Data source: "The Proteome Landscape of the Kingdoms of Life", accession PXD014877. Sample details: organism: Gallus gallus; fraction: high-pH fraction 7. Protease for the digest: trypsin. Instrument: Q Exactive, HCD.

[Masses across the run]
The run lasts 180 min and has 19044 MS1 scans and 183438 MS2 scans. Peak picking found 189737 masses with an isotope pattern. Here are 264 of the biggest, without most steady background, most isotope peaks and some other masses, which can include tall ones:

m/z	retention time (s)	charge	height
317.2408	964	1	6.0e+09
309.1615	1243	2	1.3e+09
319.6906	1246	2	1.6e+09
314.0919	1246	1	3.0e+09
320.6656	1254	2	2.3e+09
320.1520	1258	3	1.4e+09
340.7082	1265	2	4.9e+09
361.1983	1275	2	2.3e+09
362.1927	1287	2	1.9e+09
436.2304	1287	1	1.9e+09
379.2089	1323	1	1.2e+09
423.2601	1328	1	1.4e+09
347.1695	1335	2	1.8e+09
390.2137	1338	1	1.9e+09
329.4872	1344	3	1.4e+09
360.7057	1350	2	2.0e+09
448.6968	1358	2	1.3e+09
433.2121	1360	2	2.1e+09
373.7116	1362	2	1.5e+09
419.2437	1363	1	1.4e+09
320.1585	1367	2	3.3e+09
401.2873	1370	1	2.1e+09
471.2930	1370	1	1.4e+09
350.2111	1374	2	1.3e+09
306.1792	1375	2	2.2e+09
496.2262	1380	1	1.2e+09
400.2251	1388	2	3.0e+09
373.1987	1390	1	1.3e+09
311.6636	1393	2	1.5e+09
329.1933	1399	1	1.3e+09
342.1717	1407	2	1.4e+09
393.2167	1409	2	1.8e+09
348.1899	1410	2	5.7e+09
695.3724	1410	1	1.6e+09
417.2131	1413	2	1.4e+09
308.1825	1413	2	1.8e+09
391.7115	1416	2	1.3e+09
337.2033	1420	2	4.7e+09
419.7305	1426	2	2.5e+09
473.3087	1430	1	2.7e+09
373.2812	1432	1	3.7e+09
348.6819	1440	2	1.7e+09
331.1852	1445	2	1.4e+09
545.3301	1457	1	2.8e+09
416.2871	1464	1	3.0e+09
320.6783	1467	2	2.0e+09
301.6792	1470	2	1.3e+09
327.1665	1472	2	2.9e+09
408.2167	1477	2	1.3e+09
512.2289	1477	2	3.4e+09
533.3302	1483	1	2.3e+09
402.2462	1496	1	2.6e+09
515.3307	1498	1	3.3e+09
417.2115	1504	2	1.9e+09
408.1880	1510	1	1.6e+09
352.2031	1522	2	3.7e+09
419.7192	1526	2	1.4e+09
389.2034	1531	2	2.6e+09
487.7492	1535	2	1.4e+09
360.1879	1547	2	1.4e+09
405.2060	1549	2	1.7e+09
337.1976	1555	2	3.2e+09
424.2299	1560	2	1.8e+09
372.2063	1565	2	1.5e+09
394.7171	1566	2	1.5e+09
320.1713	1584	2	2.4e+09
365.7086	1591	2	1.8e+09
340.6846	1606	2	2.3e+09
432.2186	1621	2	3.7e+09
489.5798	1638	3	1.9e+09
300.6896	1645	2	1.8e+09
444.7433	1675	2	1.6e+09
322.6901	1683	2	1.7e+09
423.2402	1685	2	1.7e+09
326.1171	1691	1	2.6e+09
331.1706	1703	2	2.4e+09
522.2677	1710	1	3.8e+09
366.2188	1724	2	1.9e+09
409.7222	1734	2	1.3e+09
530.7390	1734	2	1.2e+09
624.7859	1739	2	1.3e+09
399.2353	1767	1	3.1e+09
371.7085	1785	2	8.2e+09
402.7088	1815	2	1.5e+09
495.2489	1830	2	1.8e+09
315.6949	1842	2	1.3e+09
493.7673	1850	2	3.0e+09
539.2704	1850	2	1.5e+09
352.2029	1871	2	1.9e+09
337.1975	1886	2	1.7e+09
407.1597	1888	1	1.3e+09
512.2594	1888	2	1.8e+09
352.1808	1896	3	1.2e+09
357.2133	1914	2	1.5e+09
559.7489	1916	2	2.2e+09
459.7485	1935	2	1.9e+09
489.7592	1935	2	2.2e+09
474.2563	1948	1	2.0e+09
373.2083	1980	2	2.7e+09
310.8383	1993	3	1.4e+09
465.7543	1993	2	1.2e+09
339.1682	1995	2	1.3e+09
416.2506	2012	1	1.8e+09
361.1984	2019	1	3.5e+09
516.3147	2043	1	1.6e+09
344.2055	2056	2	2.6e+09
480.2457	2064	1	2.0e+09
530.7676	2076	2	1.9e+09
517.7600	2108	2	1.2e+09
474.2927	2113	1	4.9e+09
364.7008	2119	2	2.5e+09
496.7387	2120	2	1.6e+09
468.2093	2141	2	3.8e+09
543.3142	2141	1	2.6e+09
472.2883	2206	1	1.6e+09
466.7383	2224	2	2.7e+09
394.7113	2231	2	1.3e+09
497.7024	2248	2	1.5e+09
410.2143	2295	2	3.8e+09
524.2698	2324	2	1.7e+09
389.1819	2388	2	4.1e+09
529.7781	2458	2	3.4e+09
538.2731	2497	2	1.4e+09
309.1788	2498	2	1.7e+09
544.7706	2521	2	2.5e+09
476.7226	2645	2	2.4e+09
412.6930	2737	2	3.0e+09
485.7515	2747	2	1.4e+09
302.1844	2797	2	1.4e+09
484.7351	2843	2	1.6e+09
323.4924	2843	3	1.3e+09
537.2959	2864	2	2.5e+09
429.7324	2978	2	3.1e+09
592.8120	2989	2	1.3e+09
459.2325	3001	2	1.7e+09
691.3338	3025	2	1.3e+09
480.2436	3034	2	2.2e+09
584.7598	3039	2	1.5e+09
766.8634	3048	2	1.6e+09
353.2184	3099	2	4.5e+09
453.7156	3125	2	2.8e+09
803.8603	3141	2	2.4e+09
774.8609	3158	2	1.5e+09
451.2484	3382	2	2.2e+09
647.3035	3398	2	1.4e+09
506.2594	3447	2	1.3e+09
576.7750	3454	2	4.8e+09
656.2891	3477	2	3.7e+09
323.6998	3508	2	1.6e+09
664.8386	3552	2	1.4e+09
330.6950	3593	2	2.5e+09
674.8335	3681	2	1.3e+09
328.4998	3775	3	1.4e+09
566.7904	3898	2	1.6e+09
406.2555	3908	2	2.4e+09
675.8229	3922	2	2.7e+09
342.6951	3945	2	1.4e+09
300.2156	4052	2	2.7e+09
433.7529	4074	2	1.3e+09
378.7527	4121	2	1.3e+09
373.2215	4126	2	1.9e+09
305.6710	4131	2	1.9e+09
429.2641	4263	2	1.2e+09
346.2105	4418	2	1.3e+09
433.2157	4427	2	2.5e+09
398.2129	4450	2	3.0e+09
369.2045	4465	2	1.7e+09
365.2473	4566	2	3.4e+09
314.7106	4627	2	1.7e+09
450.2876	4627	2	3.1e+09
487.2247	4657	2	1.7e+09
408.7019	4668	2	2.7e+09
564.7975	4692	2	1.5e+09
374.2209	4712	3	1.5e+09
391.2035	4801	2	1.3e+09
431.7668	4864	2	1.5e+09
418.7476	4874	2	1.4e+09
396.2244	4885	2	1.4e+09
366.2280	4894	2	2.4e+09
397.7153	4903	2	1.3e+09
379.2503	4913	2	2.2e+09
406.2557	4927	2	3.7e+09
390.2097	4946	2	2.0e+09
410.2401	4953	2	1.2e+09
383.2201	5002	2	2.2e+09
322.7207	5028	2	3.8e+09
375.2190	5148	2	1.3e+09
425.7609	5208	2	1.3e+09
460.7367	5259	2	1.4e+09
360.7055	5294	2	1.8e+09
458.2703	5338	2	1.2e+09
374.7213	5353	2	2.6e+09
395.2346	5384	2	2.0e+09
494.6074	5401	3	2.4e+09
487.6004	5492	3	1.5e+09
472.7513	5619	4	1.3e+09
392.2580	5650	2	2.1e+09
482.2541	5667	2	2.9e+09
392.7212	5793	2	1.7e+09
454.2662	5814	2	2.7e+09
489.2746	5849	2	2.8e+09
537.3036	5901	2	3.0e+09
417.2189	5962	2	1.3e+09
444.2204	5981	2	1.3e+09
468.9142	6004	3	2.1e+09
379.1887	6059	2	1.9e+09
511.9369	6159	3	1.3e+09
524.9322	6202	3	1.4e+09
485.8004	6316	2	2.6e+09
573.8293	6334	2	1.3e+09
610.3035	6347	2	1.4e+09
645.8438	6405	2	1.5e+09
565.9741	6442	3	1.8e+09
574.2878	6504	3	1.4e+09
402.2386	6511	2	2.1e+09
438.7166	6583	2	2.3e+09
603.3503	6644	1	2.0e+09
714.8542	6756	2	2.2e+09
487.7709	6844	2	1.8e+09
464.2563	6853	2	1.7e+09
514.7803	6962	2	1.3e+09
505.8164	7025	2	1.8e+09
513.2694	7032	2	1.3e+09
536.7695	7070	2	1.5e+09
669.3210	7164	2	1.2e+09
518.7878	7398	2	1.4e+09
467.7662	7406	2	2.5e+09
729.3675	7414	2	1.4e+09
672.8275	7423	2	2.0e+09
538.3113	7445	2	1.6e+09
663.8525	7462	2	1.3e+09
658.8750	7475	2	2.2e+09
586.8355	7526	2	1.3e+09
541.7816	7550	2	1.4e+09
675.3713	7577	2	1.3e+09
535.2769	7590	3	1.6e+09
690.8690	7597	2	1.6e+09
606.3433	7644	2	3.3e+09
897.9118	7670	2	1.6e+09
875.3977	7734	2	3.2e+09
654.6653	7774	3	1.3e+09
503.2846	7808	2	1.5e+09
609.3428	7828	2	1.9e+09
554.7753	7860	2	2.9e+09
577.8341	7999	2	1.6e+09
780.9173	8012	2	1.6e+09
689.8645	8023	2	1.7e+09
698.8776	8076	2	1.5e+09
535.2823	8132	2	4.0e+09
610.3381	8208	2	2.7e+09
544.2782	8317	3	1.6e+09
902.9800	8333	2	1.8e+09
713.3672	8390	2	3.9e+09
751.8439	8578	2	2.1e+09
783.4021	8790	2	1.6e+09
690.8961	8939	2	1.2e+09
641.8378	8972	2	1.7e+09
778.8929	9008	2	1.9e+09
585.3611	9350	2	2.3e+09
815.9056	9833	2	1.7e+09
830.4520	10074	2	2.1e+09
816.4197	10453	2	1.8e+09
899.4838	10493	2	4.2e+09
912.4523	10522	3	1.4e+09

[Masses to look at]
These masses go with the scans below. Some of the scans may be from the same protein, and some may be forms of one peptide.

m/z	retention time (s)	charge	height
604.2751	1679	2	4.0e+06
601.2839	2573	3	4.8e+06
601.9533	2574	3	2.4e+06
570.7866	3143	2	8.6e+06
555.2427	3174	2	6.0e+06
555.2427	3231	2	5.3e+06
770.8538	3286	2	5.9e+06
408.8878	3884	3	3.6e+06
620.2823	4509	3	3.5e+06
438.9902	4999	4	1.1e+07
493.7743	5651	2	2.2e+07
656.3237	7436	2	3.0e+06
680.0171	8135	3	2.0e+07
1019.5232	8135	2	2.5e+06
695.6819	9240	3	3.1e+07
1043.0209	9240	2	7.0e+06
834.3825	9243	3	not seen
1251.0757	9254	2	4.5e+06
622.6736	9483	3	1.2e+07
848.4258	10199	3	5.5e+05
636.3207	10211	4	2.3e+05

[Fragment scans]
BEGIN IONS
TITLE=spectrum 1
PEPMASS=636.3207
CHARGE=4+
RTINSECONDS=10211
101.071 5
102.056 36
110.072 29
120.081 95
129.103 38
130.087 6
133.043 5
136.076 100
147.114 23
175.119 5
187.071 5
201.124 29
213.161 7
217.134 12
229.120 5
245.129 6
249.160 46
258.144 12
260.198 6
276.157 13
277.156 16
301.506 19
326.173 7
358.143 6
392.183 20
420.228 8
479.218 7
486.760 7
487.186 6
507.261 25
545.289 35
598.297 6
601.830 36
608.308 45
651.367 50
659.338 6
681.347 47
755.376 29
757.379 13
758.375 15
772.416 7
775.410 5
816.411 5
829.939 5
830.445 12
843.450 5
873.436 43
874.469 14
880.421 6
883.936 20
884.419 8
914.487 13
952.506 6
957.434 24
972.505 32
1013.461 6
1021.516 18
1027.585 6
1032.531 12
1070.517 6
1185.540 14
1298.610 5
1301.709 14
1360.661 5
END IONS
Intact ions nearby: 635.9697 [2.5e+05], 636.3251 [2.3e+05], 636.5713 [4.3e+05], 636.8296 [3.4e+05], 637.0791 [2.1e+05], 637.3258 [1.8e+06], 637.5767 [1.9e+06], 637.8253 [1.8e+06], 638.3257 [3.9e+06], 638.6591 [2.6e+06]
Leading candidate: DALKPDVNVHLVPMEEFTSC[Carbamidomethyl]LK (almost certain)
From: protein-serine/threonine phosphatase (SSH2, A0A8V1ANF4)
Fragment matches: 120.081: immonium F | 651.367: b12++ | 608.308: y5 | 129.103: y1-H2O | 601.830: b11++ | 102.056: immonium E | 545.289: b10++ | 755.376: y6 | 110.072: immonium H | 507.261: y4 | 147.114: y1 | 884.419: y7 | 420.228: y3 | 260.198: y2 | 487.186: PMEE internal | 130.087: y1-NH3 | 358.143: PME internal | 245.129: y4-H2O++ | 1013.461: y8 | 952.506: b9 | 829.939: b15++ | 187.071: b2 | 133.043: immonium C(cam)

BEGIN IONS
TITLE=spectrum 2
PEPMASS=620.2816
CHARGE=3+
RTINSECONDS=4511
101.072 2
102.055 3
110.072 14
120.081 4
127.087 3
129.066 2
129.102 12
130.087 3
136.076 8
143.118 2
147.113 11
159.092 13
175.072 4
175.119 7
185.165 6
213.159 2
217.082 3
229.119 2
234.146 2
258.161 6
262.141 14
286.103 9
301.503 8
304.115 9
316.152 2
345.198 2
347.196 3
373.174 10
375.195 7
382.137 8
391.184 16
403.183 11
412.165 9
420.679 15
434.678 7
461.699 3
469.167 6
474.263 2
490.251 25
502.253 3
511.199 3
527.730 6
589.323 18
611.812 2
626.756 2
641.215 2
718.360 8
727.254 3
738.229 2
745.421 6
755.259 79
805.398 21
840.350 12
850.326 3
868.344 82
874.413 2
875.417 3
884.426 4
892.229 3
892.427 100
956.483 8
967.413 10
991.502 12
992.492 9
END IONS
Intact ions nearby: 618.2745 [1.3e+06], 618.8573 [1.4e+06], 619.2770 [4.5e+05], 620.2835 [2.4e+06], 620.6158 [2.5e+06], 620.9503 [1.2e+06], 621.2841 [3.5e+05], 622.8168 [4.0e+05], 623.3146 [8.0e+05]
Leading candidate: DEHSN[Deamidated]GNLVSSEVVEDK (highly likely)
From: S-adenosyl-L-methionine-dependent tRNA 4-demethylwyosine synthase TYW1 (TYW1, A0A8V1AKM0)
Fragment matches: 892.427: y8 | 868.344: b8 | 755.259: b7 | 490.251: y4 | 805.398: y7 | 589.323: y5 | 391.184: y3 | 110.072: immonium H | 262.141: y2 | 840.350: a8 | 129.102: y1-H2O | 991.502: y9 | 147.113: y1 | 403.183: VSSE internal | 373.174: y3-H2O | 967.413: b9 | 304.115: SSE internal | 286.103: SSE-H2O internal | 382.137: b3 | 718.360: y6 | 434.678: b8++ | 185.165: LV-CO internal | 469.167: b4 | 527.730: b10++ | 175.072: SS internal | 102.055: immonium E | 850.326: b8-H2O | 217.082: a2 | 130.087: y1-NH3 | 875.417: y8-NH3 | 874.413: y8-H2O | 213.159: LV internal | 229.119: EV internal | 641.215: b6 | 626.756: b12-H2O++ | 738.229: b7-NH3 | 316.152: SEV internal

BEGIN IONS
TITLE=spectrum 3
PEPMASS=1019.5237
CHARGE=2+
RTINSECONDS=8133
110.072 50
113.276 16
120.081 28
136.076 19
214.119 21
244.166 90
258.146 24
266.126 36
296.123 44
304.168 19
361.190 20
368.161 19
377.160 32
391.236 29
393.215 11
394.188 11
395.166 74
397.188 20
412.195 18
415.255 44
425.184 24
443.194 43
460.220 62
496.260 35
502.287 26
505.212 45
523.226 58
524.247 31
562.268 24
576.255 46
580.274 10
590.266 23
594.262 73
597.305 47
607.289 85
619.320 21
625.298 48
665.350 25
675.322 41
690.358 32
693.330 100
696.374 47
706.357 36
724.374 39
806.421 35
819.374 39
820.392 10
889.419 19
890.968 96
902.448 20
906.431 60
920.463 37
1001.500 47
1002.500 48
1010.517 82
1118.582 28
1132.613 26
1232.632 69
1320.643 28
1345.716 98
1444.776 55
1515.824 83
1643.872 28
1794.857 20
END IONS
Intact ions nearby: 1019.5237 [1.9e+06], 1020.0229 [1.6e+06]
Leading candidate: EQHQAVLNVISEANNFPK (almost certain)
From: Protein arginine N-methyltransferase 9 (PRMT9, A0A8V0XR61)
Fragment matches: 693.330: b6 | 1345.716: y12 | 890.968: y16++ | 244.166: y2 | 1515.824: y14 | 1010.517: parent-H2O++ | 395.166: b3 | 594.262: b5 | 1232.632: y11 | 906.431: y8 | 523.226: b4 | 1444.776: y13 | 110.072: immonium H | 1002.500: b9-NH3 | 576.255: b5-H2O | 505.212: b4-H2O | 675.322: b6-H2O | 920.463: b8 | 266.126: QH internal | 806.421: b7 | 377.160: b3-H2O | 690.358: y6 | 391.236: y3 | 1643.872: y15 | 1118.582: y10 | 120.081: immonium F | 1132.613: b10 | 214.119: NV internal | 619.320: y5 | 902.448: b8-H2O | 1794.857: b16

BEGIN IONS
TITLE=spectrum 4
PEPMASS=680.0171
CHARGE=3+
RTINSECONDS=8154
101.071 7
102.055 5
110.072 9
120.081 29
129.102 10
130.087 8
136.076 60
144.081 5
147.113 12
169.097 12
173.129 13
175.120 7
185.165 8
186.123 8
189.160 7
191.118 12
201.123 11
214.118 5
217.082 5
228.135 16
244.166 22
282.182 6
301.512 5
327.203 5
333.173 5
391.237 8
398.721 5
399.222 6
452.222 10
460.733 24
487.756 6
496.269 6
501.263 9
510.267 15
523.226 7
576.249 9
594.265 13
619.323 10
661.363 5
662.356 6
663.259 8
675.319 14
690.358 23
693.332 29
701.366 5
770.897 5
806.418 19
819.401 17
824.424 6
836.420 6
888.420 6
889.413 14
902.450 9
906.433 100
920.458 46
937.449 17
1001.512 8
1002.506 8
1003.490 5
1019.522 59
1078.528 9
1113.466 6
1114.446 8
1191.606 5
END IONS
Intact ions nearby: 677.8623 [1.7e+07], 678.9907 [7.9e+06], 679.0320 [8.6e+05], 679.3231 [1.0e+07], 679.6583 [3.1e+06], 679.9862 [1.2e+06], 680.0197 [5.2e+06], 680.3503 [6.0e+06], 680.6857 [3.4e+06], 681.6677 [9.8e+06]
The same neutral mass as scan 3, in a different charge state and at about the same time. Recurring here: scan 3's b6, b7, b8, y2, y3, y5, y6 and y8.
Leading candidate: EQHQAVLNVISEANNFPK (almost certain)
From: Protein arginine N-methyltransferase 9 (PRMT9, A0A8V0XR61)
Fragment matches: 906.433: y8 | 1019.522: b9 | 920.458: b8 | 693.332: b6 | 120.081: immonium F | 460.733: b8++ | 690.358: y6 | 244.166: y2 | 806.418: b7 | 819.401: y7 | 228.135: LN internal | 510.267: b9++ | 675.319: b6-H2O | 889.413: y8-NH3 | 173.129: IS-CO internal | 594.265: b5 | 147.113: y1 | 201.123: IS internal | 452.222: b8-NH3++ | 129.102: y1-H2O | 619.323: y5 | 110.072: immonium H | 576.249: b5-H2O | 902.450: b8-H2O | 501.263: b9-H2O++ | 130.087: y1-NH3 | 1002.506: b9-NH3 | 186.123: NV-CO internal | 391.237: y3 | 1001.512: b9-H2O | 101.071: immonium Q | 523.226: b4 | 888.420: y8-H2O | 327.203: VLN internal | 214.118: NV internal | 701.366: b13-H2O++ | 102.055: a1 | 217.082: SE internal

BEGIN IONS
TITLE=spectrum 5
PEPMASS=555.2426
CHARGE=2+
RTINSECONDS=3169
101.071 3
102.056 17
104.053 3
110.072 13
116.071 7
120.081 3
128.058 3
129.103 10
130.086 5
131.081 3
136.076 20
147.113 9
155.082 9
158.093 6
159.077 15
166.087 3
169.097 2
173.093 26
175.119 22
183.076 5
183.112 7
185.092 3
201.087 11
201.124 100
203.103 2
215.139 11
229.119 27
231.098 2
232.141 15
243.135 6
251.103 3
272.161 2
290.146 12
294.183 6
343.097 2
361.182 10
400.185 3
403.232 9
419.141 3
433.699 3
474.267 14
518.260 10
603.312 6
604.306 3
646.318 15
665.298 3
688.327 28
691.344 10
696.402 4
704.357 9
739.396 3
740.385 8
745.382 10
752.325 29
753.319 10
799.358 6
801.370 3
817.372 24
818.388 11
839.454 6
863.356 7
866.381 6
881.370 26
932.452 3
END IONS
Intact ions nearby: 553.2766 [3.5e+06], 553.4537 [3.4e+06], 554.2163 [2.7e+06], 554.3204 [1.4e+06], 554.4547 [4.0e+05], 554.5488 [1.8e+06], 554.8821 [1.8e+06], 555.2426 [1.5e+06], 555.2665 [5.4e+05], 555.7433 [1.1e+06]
Leading candidate: DLESM[Oxidation]DIDR (almost certain)
From: Protein arginine N-methyltransferase 9 (PRMT9, A0A8V0XR61)
Fragment matches: 201.124: a2 | 752.325: y6 | 688.327: y6-CH4SO | 229.119: b2 | 881.370: y7 | 817.372: y7-CH4SO | 175.119: y1 | 102.056: immonium E | 290.146: y2 | 518.260: y4 | 403.232: y3 | 863.356: y7-H2O | 158.093: y1-NH3 | 665.298: y5 | 104.053: immonium M

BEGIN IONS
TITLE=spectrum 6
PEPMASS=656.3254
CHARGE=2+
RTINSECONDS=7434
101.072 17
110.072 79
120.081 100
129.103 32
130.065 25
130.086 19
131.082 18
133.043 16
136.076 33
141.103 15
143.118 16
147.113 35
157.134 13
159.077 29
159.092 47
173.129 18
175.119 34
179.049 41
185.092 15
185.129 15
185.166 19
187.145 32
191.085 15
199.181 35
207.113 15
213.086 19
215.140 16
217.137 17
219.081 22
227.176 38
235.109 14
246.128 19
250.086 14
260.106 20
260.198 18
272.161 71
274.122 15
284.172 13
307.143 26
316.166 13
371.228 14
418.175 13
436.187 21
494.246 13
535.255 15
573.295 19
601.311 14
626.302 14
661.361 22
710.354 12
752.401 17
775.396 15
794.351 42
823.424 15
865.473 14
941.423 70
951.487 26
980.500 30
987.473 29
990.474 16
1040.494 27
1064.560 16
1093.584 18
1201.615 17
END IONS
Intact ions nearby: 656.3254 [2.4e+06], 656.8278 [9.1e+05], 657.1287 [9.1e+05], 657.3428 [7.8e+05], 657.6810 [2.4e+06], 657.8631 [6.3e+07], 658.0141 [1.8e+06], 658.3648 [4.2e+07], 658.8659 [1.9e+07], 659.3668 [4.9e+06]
Leading candidate: SAIVFGMAVEC[Carbamidomethyl]K (almost certain)
From: Protein arginine N-methyltransferase 9 (PRMT9, A0A8V0XR61)
Fragment matches: 120.081: immonium F | 272.161: b3 | 941.423: y8 | 794.351: y7 | 147.113: y1 | 129.103: y1-H2O | 159.077: b2 | 1040.494: y9 | 307.143: y2 | 436.187: y3 | 260.106: GMA internal | 130.086: y1-NH3 | 131.082: a2 | 133.043: immonium C(cam) | 535.255: y4 | 371.228: b4 | 418.175: y3-H2O

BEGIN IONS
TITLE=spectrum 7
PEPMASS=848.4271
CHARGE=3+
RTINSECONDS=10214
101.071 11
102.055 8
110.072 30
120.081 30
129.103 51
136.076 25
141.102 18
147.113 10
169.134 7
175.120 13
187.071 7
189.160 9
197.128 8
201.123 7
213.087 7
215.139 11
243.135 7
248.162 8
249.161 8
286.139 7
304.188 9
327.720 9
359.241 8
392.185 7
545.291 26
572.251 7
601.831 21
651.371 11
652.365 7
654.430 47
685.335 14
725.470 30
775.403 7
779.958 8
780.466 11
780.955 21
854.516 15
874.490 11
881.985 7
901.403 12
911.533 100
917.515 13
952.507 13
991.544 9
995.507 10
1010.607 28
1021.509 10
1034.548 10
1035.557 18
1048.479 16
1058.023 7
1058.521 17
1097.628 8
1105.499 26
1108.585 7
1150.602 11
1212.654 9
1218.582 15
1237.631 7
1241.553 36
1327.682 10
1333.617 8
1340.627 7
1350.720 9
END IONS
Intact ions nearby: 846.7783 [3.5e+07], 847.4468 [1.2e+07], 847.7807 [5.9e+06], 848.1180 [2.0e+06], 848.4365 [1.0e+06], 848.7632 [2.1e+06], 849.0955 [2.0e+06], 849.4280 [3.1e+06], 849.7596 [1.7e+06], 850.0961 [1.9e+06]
Leading candidate: DALKPDVNVHLVPMEEFTSC[Carbamidomethyl]LK selected as M+1 (highly likely)
From: protein-serine/threonine phosphatase (SSH2, A0A8V1ANF4)
Fragment matches: 129.103: y1-H2O | 1241.553: y10 | 120.081: immonium F | 110.072: immonium H | 545.291: b10++ | 601.831: b11++ | 1058.521: y18++ iso1 | 952.507: b9 | 651.371: b12++ | 147.113: y1 | 102.055: immonium E | 187.071: b2 | 1058.023: y18++ | 1340.627: y11

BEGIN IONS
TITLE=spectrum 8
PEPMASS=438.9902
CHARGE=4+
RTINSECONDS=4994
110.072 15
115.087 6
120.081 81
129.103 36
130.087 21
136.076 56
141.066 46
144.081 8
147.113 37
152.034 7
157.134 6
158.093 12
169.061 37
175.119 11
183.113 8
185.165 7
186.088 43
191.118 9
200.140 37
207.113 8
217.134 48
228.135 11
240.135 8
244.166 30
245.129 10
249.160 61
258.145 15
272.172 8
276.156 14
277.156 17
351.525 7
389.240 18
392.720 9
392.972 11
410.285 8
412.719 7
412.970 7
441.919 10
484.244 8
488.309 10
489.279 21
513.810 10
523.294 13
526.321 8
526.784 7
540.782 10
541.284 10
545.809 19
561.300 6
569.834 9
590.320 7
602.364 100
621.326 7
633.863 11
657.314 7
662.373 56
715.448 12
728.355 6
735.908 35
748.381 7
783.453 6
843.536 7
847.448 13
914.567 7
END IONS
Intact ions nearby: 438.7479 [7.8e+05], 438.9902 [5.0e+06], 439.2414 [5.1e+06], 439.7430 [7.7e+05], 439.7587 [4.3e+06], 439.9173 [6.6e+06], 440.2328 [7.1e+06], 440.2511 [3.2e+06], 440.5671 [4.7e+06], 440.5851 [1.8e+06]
Leading candidate: ANPFGGASHAK[Carbamidomethyl]GIVLEK (about even)
From: Small ribosomal subunit protein uS12 (RPS23, P62266, Homo sapiens), if the peptide is right
Fragment matches: 120.081: immonium F | 662.373: y13++ | 186.088: b2 | 169.061: b2-NH3 | 147.113: y1 | 129.103: y1-H2O | 735.908: y14++ | 130.087: y1-NH3 | 389.240: y3 | 110.072: immonium H | 258.145: y2-H2O | 276.156: y2 | 523.294: y15+++ | 158.093: a2 | 392.972: y15++++ iso1 | 633.863: y12++ | 488.309: y4 | 441.919: y13+++ | 392.720: y15++++ | 569.834: y10++ | 526.321: y9++ | 914.567: y8 | 843.536: y7

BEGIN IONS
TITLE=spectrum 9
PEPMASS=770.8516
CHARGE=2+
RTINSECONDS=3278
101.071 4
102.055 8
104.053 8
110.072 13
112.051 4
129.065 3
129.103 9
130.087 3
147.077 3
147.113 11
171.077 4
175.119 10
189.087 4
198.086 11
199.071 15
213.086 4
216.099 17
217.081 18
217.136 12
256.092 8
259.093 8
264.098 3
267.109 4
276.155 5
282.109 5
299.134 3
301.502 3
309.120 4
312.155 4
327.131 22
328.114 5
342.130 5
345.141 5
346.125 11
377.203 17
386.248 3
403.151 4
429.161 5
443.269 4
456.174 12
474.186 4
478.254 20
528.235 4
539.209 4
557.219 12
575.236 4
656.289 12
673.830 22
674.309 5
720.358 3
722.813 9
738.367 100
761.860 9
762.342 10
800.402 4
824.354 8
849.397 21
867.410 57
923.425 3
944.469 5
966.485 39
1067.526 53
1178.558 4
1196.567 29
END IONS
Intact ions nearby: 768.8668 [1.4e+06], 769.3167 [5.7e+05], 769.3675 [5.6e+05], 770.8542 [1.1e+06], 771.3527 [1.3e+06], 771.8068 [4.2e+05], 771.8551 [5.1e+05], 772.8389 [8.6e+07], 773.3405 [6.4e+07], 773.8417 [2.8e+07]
Leading candidate: AGSEETVEPYTTEK (almost certain)
From: Protein arginine N-methyltransferase 9 (PRMT9, A0A8V0XR61)
Fragment matches: 738.367: y6 | 867.410: y7 | 1067.526: y9 | 966.485: y8 | 1196.567: y10 | 327.131: b4-H2O | 849.397: y7-H2O | 478.254: y4 | 217.081: SE internal | 216.099: b3 | 377.203: y3 | 199.071: SE-H2O internal | 557.219: b6-H2O | 456.174: b5-H2O | 656.289: b7-H2O | 198.086: b3-H2O | 147.113: y1 | 346.125: SEE internal | 762.342: parent-NH3++ | 761.860: parent-H2O++ | 129.103: y1-H2O | 259.093: EE internal | 102.055: immonium E | 345.141: b4 | 674.309: b7 | 328.114: SEE-H2O internal | 276.155: y2 | 101.071: a2 | 575.236: b6 | 1178.558: y10-H2O | 474.186: b5 | 189.087: SE-CO internal | 129.065: b2 | 130.087: y1-NH3 | 720.358: y6-H2O

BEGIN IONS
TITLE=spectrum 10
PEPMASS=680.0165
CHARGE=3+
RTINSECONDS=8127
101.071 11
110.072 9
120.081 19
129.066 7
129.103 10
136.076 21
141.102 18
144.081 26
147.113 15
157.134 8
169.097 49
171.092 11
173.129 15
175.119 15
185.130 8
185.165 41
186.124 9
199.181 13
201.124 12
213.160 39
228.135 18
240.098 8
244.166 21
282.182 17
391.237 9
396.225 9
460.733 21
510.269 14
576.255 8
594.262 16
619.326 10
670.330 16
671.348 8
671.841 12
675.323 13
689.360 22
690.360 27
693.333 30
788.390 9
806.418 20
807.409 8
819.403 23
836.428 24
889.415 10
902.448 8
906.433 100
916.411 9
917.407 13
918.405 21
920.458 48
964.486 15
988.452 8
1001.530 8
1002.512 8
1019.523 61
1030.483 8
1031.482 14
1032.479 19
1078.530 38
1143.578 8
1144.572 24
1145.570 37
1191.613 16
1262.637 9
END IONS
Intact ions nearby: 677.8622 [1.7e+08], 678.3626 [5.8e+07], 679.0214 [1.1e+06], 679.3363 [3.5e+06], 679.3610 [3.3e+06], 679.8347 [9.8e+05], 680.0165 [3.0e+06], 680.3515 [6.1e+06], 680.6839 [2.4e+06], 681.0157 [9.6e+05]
Same precursor as scan 4 and at about the same time. Shared peaks include that scan's b9++, y1, y2, y3, y5, y6, y7 and y8.
Leading candidate: EQHQAVLNVISEANNFPK (almost certain)
From: Protein arginine N-methyltransferase 9 (PRMT9, A0A8V0XR61)
Fragment matches: 906.433: y8 | 1019.523: b9 | 920.458: b8 | 185.165: VL-CO internal | 213.160: VL internal | 693.333: b6 | 690.360: y6 | 819.403: y7 | 244.166: y2 | 460.733: b8++ | 806.418: b7 | 120.081: immonium F | 228.135: LN internal | 594.262: b5 | 173.129: IS-CO internal | 147.113: y1 | 510.269: b9++ | 675.323: b6-H2O | 201.124: IS internal | 101.071: immonium Q | 619.326: y5 | 129.103: y1-H2O | 889.415: y8-NH3 | 110.072: immonium H | 391.237: y3 | 1002.512: b9-NH3 | 576.255: b5-H2O | 240.098: b2-H2O | 902.448: b8-H2O

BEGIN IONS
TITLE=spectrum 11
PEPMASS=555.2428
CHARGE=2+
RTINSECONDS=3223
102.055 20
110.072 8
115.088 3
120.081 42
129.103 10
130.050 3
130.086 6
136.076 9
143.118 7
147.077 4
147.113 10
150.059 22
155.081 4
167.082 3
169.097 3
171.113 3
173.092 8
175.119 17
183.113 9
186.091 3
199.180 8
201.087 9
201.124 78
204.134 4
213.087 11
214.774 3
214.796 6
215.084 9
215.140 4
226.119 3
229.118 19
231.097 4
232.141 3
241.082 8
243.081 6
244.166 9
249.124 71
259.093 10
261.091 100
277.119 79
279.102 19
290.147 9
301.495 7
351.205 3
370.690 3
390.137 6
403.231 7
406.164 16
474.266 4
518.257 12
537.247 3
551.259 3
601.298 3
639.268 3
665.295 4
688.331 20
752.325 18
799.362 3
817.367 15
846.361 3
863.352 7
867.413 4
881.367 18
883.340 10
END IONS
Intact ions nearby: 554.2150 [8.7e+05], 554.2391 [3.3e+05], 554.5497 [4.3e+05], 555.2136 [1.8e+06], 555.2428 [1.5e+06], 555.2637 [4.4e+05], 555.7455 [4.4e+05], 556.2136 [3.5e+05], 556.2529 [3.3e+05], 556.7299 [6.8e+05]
Same precursor as scan 5. The peaks in common include scan 5's b2, y1, y2, y3, y4, y5, y6 and y7.
Leading candidate: DLESM[Oxidation]DIDR (almost certain)
From: Protein arginine N-methyltransferase 9 (PRMT9, A0A8V0XR61)
Fragment matches: 201.124: a2 | 102.055: immonium E | 688.331: y6-CH4SO | 229.118: b2 | 752.325: y6 | 881.367: y7 | 175.119: y1 | 817.367: y7-CH4SO | 518.257: y4 | 290.147: y2 | 863.352: y7-H2O | 403.231: y3 | 665.295: y5 | 601.298: y5-CH4SO

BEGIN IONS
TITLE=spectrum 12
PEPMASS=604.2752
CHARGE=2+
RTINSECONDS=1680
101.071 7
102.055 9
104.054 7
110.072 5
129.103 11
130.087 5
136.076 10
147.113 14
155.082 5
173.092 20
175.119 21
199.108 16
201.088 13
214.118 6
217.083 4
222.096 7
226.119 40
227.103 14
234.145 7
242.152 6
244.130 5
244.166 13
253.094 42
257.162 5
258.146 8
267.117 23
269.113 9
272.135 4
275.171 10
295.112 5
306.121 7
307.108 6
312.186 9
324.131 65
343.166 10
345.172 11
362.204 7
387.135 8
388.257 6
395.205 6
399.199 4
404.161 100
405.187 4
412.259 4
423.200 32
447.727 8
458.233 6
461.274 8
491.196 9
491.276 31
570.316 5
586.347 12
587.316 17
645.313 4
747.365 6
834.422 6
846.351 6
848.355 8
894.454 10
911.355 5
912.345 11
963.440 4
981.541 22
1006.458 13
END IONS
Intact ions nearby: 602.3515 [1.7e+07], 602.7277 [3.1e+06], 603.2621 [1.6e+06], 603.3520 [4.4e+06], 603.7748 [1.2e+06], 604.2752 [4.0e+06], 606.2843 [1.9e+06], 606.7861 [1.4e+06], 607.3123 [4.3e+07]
Leading candidate: AEGDC[Carbamidomethyl]NVVQSK selected as M+1 (highly likely)
From: S-adenosyl-L-methionine-dependent tRNA 4-demethylwyosine synthase TYW1 (TYW1, A0A8V1AKM0)
Fragment matches: 173.092: a2 | 147.113: y1 | 201.088: b2 | 1006.458: y9 | 345.172: y3-NH3 | 129.103: y1-H2O | 102.055: immonium E | 461.274: y4 | 362.204: y3 | 234.145: y2 | 101.071: immonium Q | 834.422: y7 | 130.087: y1-NH3

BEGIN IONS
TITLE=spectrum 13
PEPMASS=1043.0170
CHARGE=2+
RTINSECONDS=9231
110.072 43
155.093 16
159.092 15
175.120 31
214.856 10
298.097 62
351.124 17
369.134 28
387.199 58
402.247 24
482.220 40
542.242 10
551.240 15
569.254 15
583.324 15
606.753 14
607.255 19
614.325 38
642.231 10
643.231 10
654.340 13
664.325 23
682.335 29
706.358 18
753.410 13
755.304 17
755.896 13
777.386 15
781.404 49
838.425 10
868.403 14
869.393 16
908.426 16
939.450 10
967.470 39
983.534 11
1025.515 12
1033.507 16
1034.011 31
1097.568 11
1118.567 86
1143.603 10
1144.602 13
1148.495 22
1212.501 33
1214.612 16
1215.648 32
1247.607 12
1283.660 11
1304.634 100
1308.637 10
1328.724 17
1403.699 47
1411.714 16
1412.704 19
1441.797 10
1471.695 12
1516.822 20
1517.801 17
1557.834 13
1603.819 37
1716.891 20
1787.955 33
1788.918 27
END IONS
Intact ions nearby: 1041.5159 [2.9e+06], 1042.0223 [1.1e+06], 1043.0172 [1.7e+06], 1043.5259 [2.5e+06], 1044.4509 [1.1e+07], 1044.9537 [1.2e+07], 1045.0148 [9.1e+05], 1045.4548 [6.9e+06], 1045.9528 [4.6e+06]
Leading candidate: HC[Carbamidomethyl]ALSLVGEPIMYPDINR (almost certain)
From: S-adenosyl-L-methionine-dependent tRNA 4-demethylwyosine synthase TYW1 (TYW1, A0A8V1AKM0)
Fragment matches: 1304.634: y11 | 1118.567: y9 | 298.097: b2 | 781.404: b7 | 1403.699: y12 | 110.072: immonium H | 482.220: b4 | 967.470: b9 | 614.325: y5 | 1603.819: y14 | 1787.955: y16 | 1034.011: parent-H2O++ | 175.120: y1 | 682.335: b6 | 369.134: b3 | 402.247: y3 | 664.325: b6-H2O | 1716.891: y15 | 351.124: b3-H2O | 908.426: y7 | 777.386: y6 | 569.254: b5 | 551.240: b5-H2O | 654.340: a6 | 753.410: a7 | 1247.607: y10 | 1471.695: b13 | 838.425: b8 | 1308.637: b12

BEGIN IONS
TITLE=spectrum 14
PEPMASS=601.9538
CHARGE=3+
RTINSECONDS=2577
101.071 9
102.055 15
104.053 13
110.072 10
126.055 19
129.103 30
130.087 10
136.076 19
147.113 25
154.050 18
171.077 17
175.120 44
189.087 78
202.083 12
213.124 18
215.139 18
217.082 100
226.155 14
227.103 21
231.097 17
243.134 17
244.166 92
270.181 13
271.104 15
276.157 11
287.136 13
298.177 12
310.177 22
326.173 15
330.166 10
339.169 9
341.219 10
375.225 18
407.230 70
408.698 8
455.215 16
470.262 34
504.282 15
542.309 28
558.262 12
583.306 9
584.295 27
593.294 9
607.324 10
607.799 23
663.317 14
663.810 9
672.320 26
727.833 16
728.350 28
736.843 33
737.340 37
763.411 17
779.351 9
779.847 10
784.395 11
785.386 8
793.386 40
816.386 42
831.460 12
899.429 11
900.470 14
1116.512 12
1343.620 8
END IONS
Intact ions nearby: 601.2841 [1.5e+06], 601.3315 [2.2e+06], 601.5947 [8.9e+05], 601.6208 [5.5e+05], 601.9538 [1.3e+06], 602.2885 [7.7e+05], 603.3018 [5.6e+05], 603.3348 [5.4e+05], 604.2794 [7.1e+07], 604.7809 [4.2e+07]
Leading candidate: SELEEGEQHGVHPEPK selected as M+2 (almost certain)
From: protein-serine/threonine phosphatase (SSH2, A0A8V1ANF4)
Fragment matches: 217.082: b2 | 244.166: y2 | 189.087: a2 | 793.386: y14++ | 737.340: y13++ iso1 | 470.262: y4 | 736.843: y13++ | 129.103: y1-H2O | 672.320: y12++ | 147.113: y1 | 607.799: y11++ | 227.103: PE internal | 215.139: EL-CO internal | 243.134: EL internal | 763.411: y7 | 727.833: y13-H2O++ | 102.055: immonium E | 900.470: y8 | 226.155: y2-H2O | 663.317: y12-H2O++ | 779.847: b14++ | 130.087: y1-NH3 | 330.166: b3 | 607.324: y5 | 110.072: immonium H | 101.071: immonium Q | 663.810: y12-NH3++

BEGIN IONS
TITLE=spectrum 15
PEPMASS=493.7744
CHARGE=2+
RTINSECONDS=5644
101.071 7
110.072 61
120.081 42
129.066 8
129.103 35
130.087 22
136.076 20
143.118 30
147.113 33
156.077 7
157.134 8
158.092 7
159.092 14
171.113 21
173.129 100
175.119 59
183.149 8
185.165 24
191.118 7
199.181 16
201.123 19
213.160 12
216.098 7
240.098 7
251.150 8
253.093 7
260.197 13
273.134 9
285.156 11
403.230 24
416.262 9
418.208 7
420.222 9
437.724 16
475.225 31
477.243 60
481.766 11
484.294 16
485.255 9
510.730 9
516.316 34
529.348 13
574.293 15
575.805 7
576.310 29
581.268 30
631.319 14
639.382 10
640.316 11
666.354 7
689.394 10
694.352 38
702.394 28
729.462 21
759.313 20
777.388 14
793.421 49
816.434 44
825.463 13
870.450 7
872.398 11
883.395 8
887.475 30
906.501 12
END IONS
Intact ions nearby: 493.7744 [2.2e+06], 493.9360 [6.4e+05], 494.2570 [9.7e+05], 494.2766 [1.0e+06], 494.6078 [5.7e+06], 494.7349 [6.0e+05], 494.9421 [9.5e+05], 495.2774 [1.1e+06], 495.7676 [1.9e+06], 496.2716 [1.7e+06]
Leading candidate: VANWLVER (highly likely)
From: Protein arginine N-methyltransferase 9 (PRMT9, A0A8V0XR61)
Fragment matches: 175.119: y1 | 816.434: y6 | 516.316: y4 | 887.475: y7 | 143.118: a2 | 702.394: y5 | 403.230: y3 | 171.113: b2 | 159.092: immonium W | 285.156: b3 | 158.092: y1-NH3 | 870.450: y7-NH3

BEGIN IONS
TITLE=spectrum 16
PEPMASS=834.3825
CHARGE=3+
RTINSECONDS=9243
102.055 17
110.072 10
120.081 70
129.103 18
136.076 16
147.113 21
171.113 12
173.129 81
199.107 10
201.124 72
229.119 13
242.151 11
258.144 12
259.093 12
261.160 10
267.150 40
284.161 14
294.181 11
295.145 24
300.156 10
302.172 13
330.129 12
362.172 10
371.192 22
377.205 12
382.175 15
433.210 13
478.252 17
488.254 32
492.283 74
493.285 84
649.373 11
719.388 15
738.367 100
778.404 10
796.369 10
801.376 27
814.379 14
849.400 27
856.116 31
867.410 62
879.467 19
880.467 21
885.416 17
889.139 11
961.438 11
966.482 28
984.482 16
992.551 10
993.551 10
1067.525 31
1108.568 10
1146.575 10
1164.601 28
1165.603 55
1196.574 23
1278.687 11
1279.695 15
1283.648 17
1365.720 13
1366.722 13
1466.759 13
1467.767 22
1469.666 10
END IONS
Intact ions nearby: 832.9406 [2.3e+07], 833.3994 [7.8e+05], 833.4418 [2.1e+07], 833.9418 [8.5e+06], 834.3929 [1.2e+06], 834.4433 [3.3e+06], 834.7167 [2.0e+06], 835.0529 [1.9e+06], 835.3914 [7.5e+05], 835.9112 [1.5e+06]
Compared with scan 9, the neutral mass is about 960.44 Da heavier. Recurring here: scan 9's y1, y3, y4, y6, y7, y8, y9 and y10.
Leading candidate: FFSPTYAFAGSEETVEPYTTEK (almost certain)
From: Protein arginine N-methyltransferase 9 (PRMT9, A0A8V0XR61)
Fragment matches: 738.367: y6 | 120.081: immonium F | 867.410: y7 | 267.150: a2 | 1067.525: y9 | 966.482: y8 | 849.400: y7-H2O | 295.145: b2 | 1196.574: y10 | 147.113: y1 | 129.103: y1-H2O | 478.252: y4 | 102.055: immonium E | 136.076: immonium Y | 382.175: b3 | 814.379: b7 | 433.210: FSPT internal | 258.144: y2-H2O | 377.205: y3 | 961.438: b8 | 796.369: b7-H2O | 1469.666: y13 | 362.172: PTY internal

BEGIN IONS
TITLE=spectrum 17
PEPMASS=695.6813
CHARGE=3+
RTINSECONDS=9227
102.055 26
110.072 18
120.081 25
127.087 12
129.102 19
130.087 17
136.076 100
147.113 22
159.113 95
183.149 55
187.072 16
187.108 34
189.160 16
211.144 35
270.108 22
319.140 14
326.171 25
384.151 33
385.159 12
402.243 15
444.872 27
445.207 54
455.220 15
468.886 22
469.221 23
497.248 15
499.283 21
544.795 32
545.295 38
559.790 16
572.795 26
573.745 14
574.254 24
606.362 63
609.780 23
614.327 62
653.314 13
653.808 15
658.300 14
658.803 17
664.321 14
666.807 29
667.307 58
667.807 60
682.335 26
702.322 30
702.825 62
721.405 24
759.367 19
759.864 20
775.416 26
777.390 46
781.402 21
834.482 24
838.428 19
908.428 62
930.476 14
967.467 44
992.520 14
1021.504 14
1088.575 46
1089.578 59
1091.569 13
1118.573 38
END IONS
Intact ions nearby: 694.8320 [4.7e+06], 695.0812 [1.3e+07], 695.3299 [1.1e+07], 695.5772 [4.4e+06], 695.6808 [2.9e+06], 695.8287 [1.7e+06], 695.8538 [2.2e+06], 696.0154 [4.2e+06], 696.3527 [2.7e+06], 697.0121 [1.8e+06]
Same neutral mass as scan 13, at another charge and at about the same time. Shared peaks include scan 13's b7, b8, b9, y3, y5, y6, y7 and y9.
Leading candidate: HC[Carbamidomethyl]ALSLVGEPIMYPDINR (almost certain)
From: S-adenosyl-L-methionine-dependent tRNA 4-demethylwyosine synthase TYW1 (TYW1, A0A8V1AKM0)
Fragment matches: 136.076: immonium Y | 614.327: y5 | 908.428: y7 | 777.390: y6 | 967.467: b9 | 1118.573: y9 | 682.335: b6 | 102.055: immonium E | 326.171: PDI internal | 781.402: b7 | 838.428: b8 | 759.367: y6-H2O | 110.072: immonium H | 559.790: y9++ | 402.243: y3 | 1021.504: y8 | 664.321: b6-H2O

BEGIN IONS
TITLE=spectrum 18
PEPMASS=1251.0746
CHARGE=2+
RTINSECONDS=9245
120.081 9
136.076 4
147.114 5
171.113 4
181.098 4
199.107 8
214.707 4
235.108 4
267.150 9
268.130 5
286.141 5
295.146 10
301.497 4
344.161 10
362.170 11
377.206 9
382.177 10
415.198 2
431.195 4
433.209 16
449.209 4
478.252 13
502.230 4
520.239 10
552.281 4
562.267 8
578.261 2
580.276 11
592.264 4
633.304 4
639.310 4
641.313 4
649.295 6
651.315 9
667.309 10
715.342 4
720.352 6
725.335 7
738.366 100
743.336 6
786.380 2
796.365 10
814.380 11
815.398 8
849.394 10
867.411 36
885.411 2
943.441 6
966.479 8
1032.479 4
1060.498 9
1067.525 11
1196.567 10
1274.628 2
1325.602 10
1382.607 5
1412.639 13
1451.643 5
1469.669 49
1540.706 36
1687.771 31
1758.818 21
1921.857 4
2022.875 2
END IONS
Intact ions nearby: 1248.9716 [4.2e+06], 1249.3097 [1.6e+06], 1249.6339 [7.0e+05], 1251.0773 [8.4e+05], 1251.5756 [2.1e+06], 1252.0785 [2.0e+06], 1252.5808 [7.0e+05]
The same neutral mass as scan 16, at another charge and at about the same time. Shared peaks include scan 16's y3, y4, y6, y7, y8, y9, y10 and y13.
Leading candidate: FFSPTYAFAGSEETVEPYTTEK (almost certain)
From: Protein arginine N-methyltransferase 9 (PRMT9, A0A8V0XR61)
Fragment matches: 738.366: y6 | 1469.669: y13 | 1540.706: y14 | 867.411: y7 | 1687.771: y15 | 1758.818: y16 | 433.209: FSPT internal | 1412.639: y12 | 478.252: y4 | 814.380: b7 | 580.276: b5 | 362.170: PTY internal | 1067.525: y9 | 1196.567: y10 | 1325.602: y11 | 796.365: b7-H2O | 382.177: b3 | 344.161: PTY-H2O internal | 849.394: y7-H2O | 295.146: b2 | 267.150: a2 | 120.081: immonium F | 377.206: y3 | 651.315: PTYAFA internal | 1060.498: y19++ | 562.267: b5-H2O | 966.479: y8 | 199.107: PT internal | 725.335: b6-H2O | 720.352: y6-H2O | 943.441: b8-H2O | 743.336: b6 | 286.141: SPT internal | 1451.643: y13-H2O | 268.130: SPT-H2O internal | 147.114: y1 | 1032.479: b9 | 235.108: FS internal | 181.098: PT-H2O internal | 552.281: a5 | 641.313: y5 | 136.076: immonium Y | 1921.857: y17 | 592.264: PYTTE internal | 171.113: PT-CO internal | 715.342: a6 | 786.380: a7

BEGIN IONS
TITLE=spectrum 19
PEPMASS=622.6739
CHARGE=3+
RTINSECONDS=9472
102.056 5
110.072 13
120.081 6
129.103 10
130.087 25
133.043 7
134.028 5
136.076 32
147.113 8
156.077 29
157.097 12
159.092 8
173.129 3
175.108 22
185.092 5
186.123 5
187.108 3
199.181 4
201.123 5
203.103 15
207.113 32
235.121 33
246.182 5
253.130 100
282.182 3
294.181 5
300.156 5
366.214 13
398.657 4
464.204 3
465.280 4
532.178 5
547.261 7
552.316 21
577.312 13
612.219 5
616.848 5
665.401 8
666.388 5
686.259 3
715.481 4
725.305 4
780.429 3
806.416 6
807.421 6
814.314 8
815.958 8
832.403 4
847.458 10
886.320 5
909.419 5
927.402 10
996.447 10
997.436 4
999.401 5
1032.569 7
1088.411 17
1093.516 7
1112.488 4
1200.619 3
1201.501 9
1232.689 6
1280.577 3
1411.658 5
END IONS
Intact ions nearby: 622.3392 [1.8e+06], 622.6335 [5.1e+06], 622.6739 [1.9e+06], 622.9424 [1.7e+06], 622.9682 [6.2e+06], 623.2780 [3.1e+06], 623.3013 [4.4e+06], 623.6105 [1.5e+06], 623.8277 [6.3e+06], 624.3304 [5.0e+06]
Leading candidate: AYADLVSLGKPDFIEVK selected as M+1 (almost certain)
From: S-adenosyl-L-methionine-dependent tRNA 4-demethylwyosine synthase TYW1 (TYW1, A0A8V1AKM0)
Fragment matches: 207.113: a2 | 136.076: immonium Y | 130.087: y1-NH3 | 847.458: y7 | 129.103: y1-H2O | 147.113: y1 | 815.958: y15++ | 1032.569: y9 | 1232.689: y11 | 120.081: immonium F | 102.056: immonium E | 666.388: y12++ | 300.156: ADL internal | 246.182: y2 | 616.848: y11++

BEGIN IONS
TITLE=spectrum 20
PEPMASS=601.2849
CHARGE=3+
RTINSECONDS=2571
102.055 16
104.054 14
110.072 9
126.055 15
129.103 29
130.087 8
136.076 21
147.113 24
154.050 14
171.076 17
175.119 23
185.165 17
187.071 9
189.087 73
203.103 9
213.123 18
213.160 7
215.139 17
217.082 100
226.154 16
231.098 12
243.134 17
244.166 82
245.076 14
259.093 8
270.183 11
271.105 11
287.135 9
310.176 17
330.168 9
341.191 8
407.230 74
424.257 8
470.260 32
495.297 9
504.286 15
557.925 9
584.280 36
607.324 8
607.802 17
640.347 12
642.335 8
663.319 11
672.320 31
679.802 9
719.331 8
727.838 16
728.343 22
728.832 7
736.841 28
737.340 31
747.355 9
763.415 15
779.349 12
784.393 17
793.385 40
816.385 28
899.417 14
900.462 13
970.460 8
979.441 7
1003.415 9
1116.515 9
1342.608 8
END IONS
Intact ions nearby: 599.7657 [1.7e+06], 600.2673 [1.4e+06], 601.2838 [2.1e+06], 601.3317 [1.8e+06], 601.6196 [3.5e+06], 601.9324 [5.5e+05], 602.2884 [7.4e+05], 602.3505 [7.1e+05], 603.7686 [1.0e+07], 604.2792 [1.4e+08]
Leading candidate: SELEEGEQHGVHPEPK (almost certain)
From: protein-serine/threonine phosphatase (SSH2, A0A8V1ANF4)
Fragment matches: 217.082: b2 | 244.166: y2 | 189.087: a2 | 793.385: y14++ | 470.260: y4 | 737.340: y13++ iso1 | 672.320: y12++ | 129.103: y1-H2O | 736.841: y13++ | 147.113: y1 | 728.343: y13-H2O++ iso1 | 607.802: y11++ | 243.134: EL internal | 784.393: y14-H2O++ | 215.139: EL-CO internal | 102.055: immonium E | 727.838: y13-H2O++ | 226.154: y2-H2O | 763.415: y7 | 900.462: y8 | 231.098: EE-CO internal | 663.319: y12-H2O++ | 330.168: b3 | 187.071: EG internal | 110.072: immonium H | 607.324: y5 | 130.087: y1-NH3 | 259.093: EE internal

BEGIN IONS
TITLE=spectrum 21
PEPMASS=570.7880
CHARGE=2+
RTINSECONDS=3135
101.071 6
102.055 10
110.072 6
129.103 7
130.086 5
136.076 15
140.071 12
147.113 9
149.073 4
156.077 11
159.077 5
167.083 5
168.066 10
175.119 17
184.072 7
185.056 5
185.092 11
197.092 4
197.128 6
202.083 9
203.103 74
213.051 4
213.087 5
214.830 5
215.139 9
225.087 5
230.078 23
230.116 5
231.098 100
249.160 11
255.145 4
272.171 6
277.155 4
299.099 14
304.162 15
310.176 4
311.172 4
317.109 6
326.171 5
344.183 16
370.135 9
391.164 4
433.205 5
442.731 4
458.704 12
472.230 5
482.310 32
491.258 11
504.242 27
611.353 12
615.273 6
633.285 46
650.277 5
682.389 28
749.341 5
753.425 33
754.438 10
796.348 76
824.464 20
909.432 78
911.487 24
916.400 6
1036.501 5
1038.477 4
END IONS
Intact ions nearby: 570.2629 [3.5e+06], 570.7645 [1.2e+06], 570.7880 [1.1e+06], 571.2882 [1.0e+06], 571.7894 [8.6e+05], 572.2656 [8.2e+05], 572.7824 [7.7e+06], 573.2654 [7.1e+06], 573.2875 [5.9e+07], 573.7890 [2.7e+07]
Leading candidate: NDSAAAEPLPR (almost certain)
From: protein-serine/threonine phosphatase (SSH2, A0A8V1ANF4)
Fragment matches: 753.425: y7 | 482.310: y4 | 682.389: y6 | 911.487: y9 | 230.078: b2 | 824.464: y8 | 175.119: y1 | 299.099: b3-H2O | 611.353: y5 | 102.055: immonium E | 370.135: b4-H2O | 202.083: a2 | 272.171: y2 | 317.109: b3 | 230.116: SAA internal | 213.051: b2-NH3 | 255.145: y2-NH3

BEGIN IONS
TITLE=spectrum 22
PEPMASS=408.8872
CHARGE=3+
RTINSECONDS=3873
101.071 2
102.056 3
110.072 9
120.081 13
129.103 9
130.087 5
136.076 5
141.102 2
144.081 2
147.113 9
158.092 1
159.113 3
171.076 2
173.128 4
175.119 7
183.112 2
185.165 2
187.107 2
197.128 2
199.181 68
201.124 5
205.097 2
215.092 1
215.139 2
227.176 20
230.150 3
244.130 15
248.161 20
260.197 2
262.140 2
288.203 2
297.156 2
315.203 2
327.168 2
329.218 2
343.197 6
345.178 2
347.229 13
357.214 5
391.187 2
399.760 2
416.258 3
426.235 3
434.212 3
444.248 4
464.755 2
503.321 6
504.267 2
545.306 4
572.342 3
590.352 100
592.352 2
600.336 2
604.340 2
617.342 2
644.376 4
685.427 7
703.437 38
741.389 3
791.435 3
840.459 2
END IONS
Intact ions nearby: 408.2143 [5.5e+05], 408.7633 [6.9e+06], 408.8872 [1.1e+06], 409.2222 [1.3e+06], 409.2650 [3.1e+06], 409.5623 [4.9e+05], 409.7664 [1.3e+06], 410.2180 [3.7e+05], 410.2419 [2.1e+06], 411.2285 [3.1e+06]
Leading candidate: PAQHFVEQLR (highly likely)
From: protein-serine/threonine phosphatase (SSH2, A0A8V1ANF4)
Fragment matches: 120.081: immonium F | 110.072: immonium H | 175.119: y1 | 545.306: y4 | 644.376: y5 | 102.056: immonium E | 416.258: y3 | 791.435: y6 | 434.212: b4 | 141.102: a2 | 288.203: y2 | 464.755: y7++ | 297.156: b3 | 101.071: immonium Q | 158.092: y1-NH3

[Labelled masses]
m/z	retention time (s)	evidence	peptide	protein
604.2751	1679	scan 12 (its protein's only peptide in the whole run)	AEGDC[Carbamidomethyl]NVVQSK selected as M+1	TYW1 (rests on one peptide)
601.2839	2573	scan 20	SELEEGEQHGVHPEPK	SSH2
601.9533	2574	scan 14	SELEEGEQHGVHPEPK selected as M+2	SSH2
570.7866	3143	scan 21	NDSAAAEPLPR	SSH2
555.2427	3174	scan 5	DLESM[Oxidation]DIDR	PRMT9
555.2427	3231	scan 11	DLESM[Oxidation]DIDR	PRMT9
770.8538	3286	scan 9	AGSEETVEPYTTEK	PRMT9
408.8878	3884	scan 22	PAQHFVEQLR	SSH2
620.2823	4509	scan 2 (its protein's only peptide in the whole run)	DEHSN[Deamidated]GNLVSSEVVEDK	TYW1 (rests on one peptide)
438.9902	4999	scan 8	ANPFGGASHAK[Carbamidomethyl]GIVLEK (only a guess)	RPS23, if the peptide is right
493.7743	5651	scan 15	VANWLVER	PRMT9
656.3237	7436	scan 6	SAIVFGMAVEC[Carbamidomethyl]K	PRMT9
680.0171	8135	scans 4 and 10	EQHQAVLNVISEANNFPK	PRMT9
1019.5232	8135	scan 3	EQHQAVLNVISEANNFPK	PRMT9
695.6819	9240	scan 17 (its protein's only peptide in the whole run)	HC[Carbamidomethyl]ALSLVGEPIMYPDINR	TYW1 (rests on one peptide)
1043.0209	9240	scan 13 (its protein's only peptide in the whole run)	HC[Carbamidomethyl]ALSLVGEPIMYPDINR	TYW1 (rests on one peptide)
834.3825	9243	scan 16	FFSPTYAFAGSEETVEPYTTEK	PRMT9
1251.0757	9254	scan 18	FFSPTYAFAGSEETVEPYTTEK	PRMT9
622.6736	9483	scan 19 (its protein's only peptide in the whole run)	AYADLVSLGKPDFIEVK selected as M+1	TYW1 (rests on one peptide)
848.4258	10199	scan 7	DALKPDVNVHLVPMEEFTSC[Carbamidomethyl]LK selected as M+1	SSH2
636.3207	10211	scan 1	DALKPDVNVHLVPMEEFTSC[Carbamidomethyl]LK	SSH2

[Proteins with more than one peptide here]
- Scans 1, 7, 14, 20, 21 and 22: 4 peptides of protein-serine/threonine phosphatase (SSH2, A0A8V1ANF4). These scans cover residues 656-677, 885-900, 940-950 and 1306-1315 of its 1395 residues.
- Scans 2, 12, 13, 17 and 19: 4 peptides of S-adenosyl-L-methionine-dependent tRNA 4-demethylwyosine synthase TYW1 (TYW1, A0A8V1AKM0). These scans cover residues 158-174, 324-334, 592-609 and 700-716 of its 845 residues.
- Scans 3, 4, 5, 6, 9, 10, 11, 15, 16 and 18: 6 peptides of Protein arginine N-methyltransferase 9 (PRMT9, A0A8V0XR61). These scans cover residues 143-150, 299-310, 334-355, 549-557 and 611-628 of its 843 residues.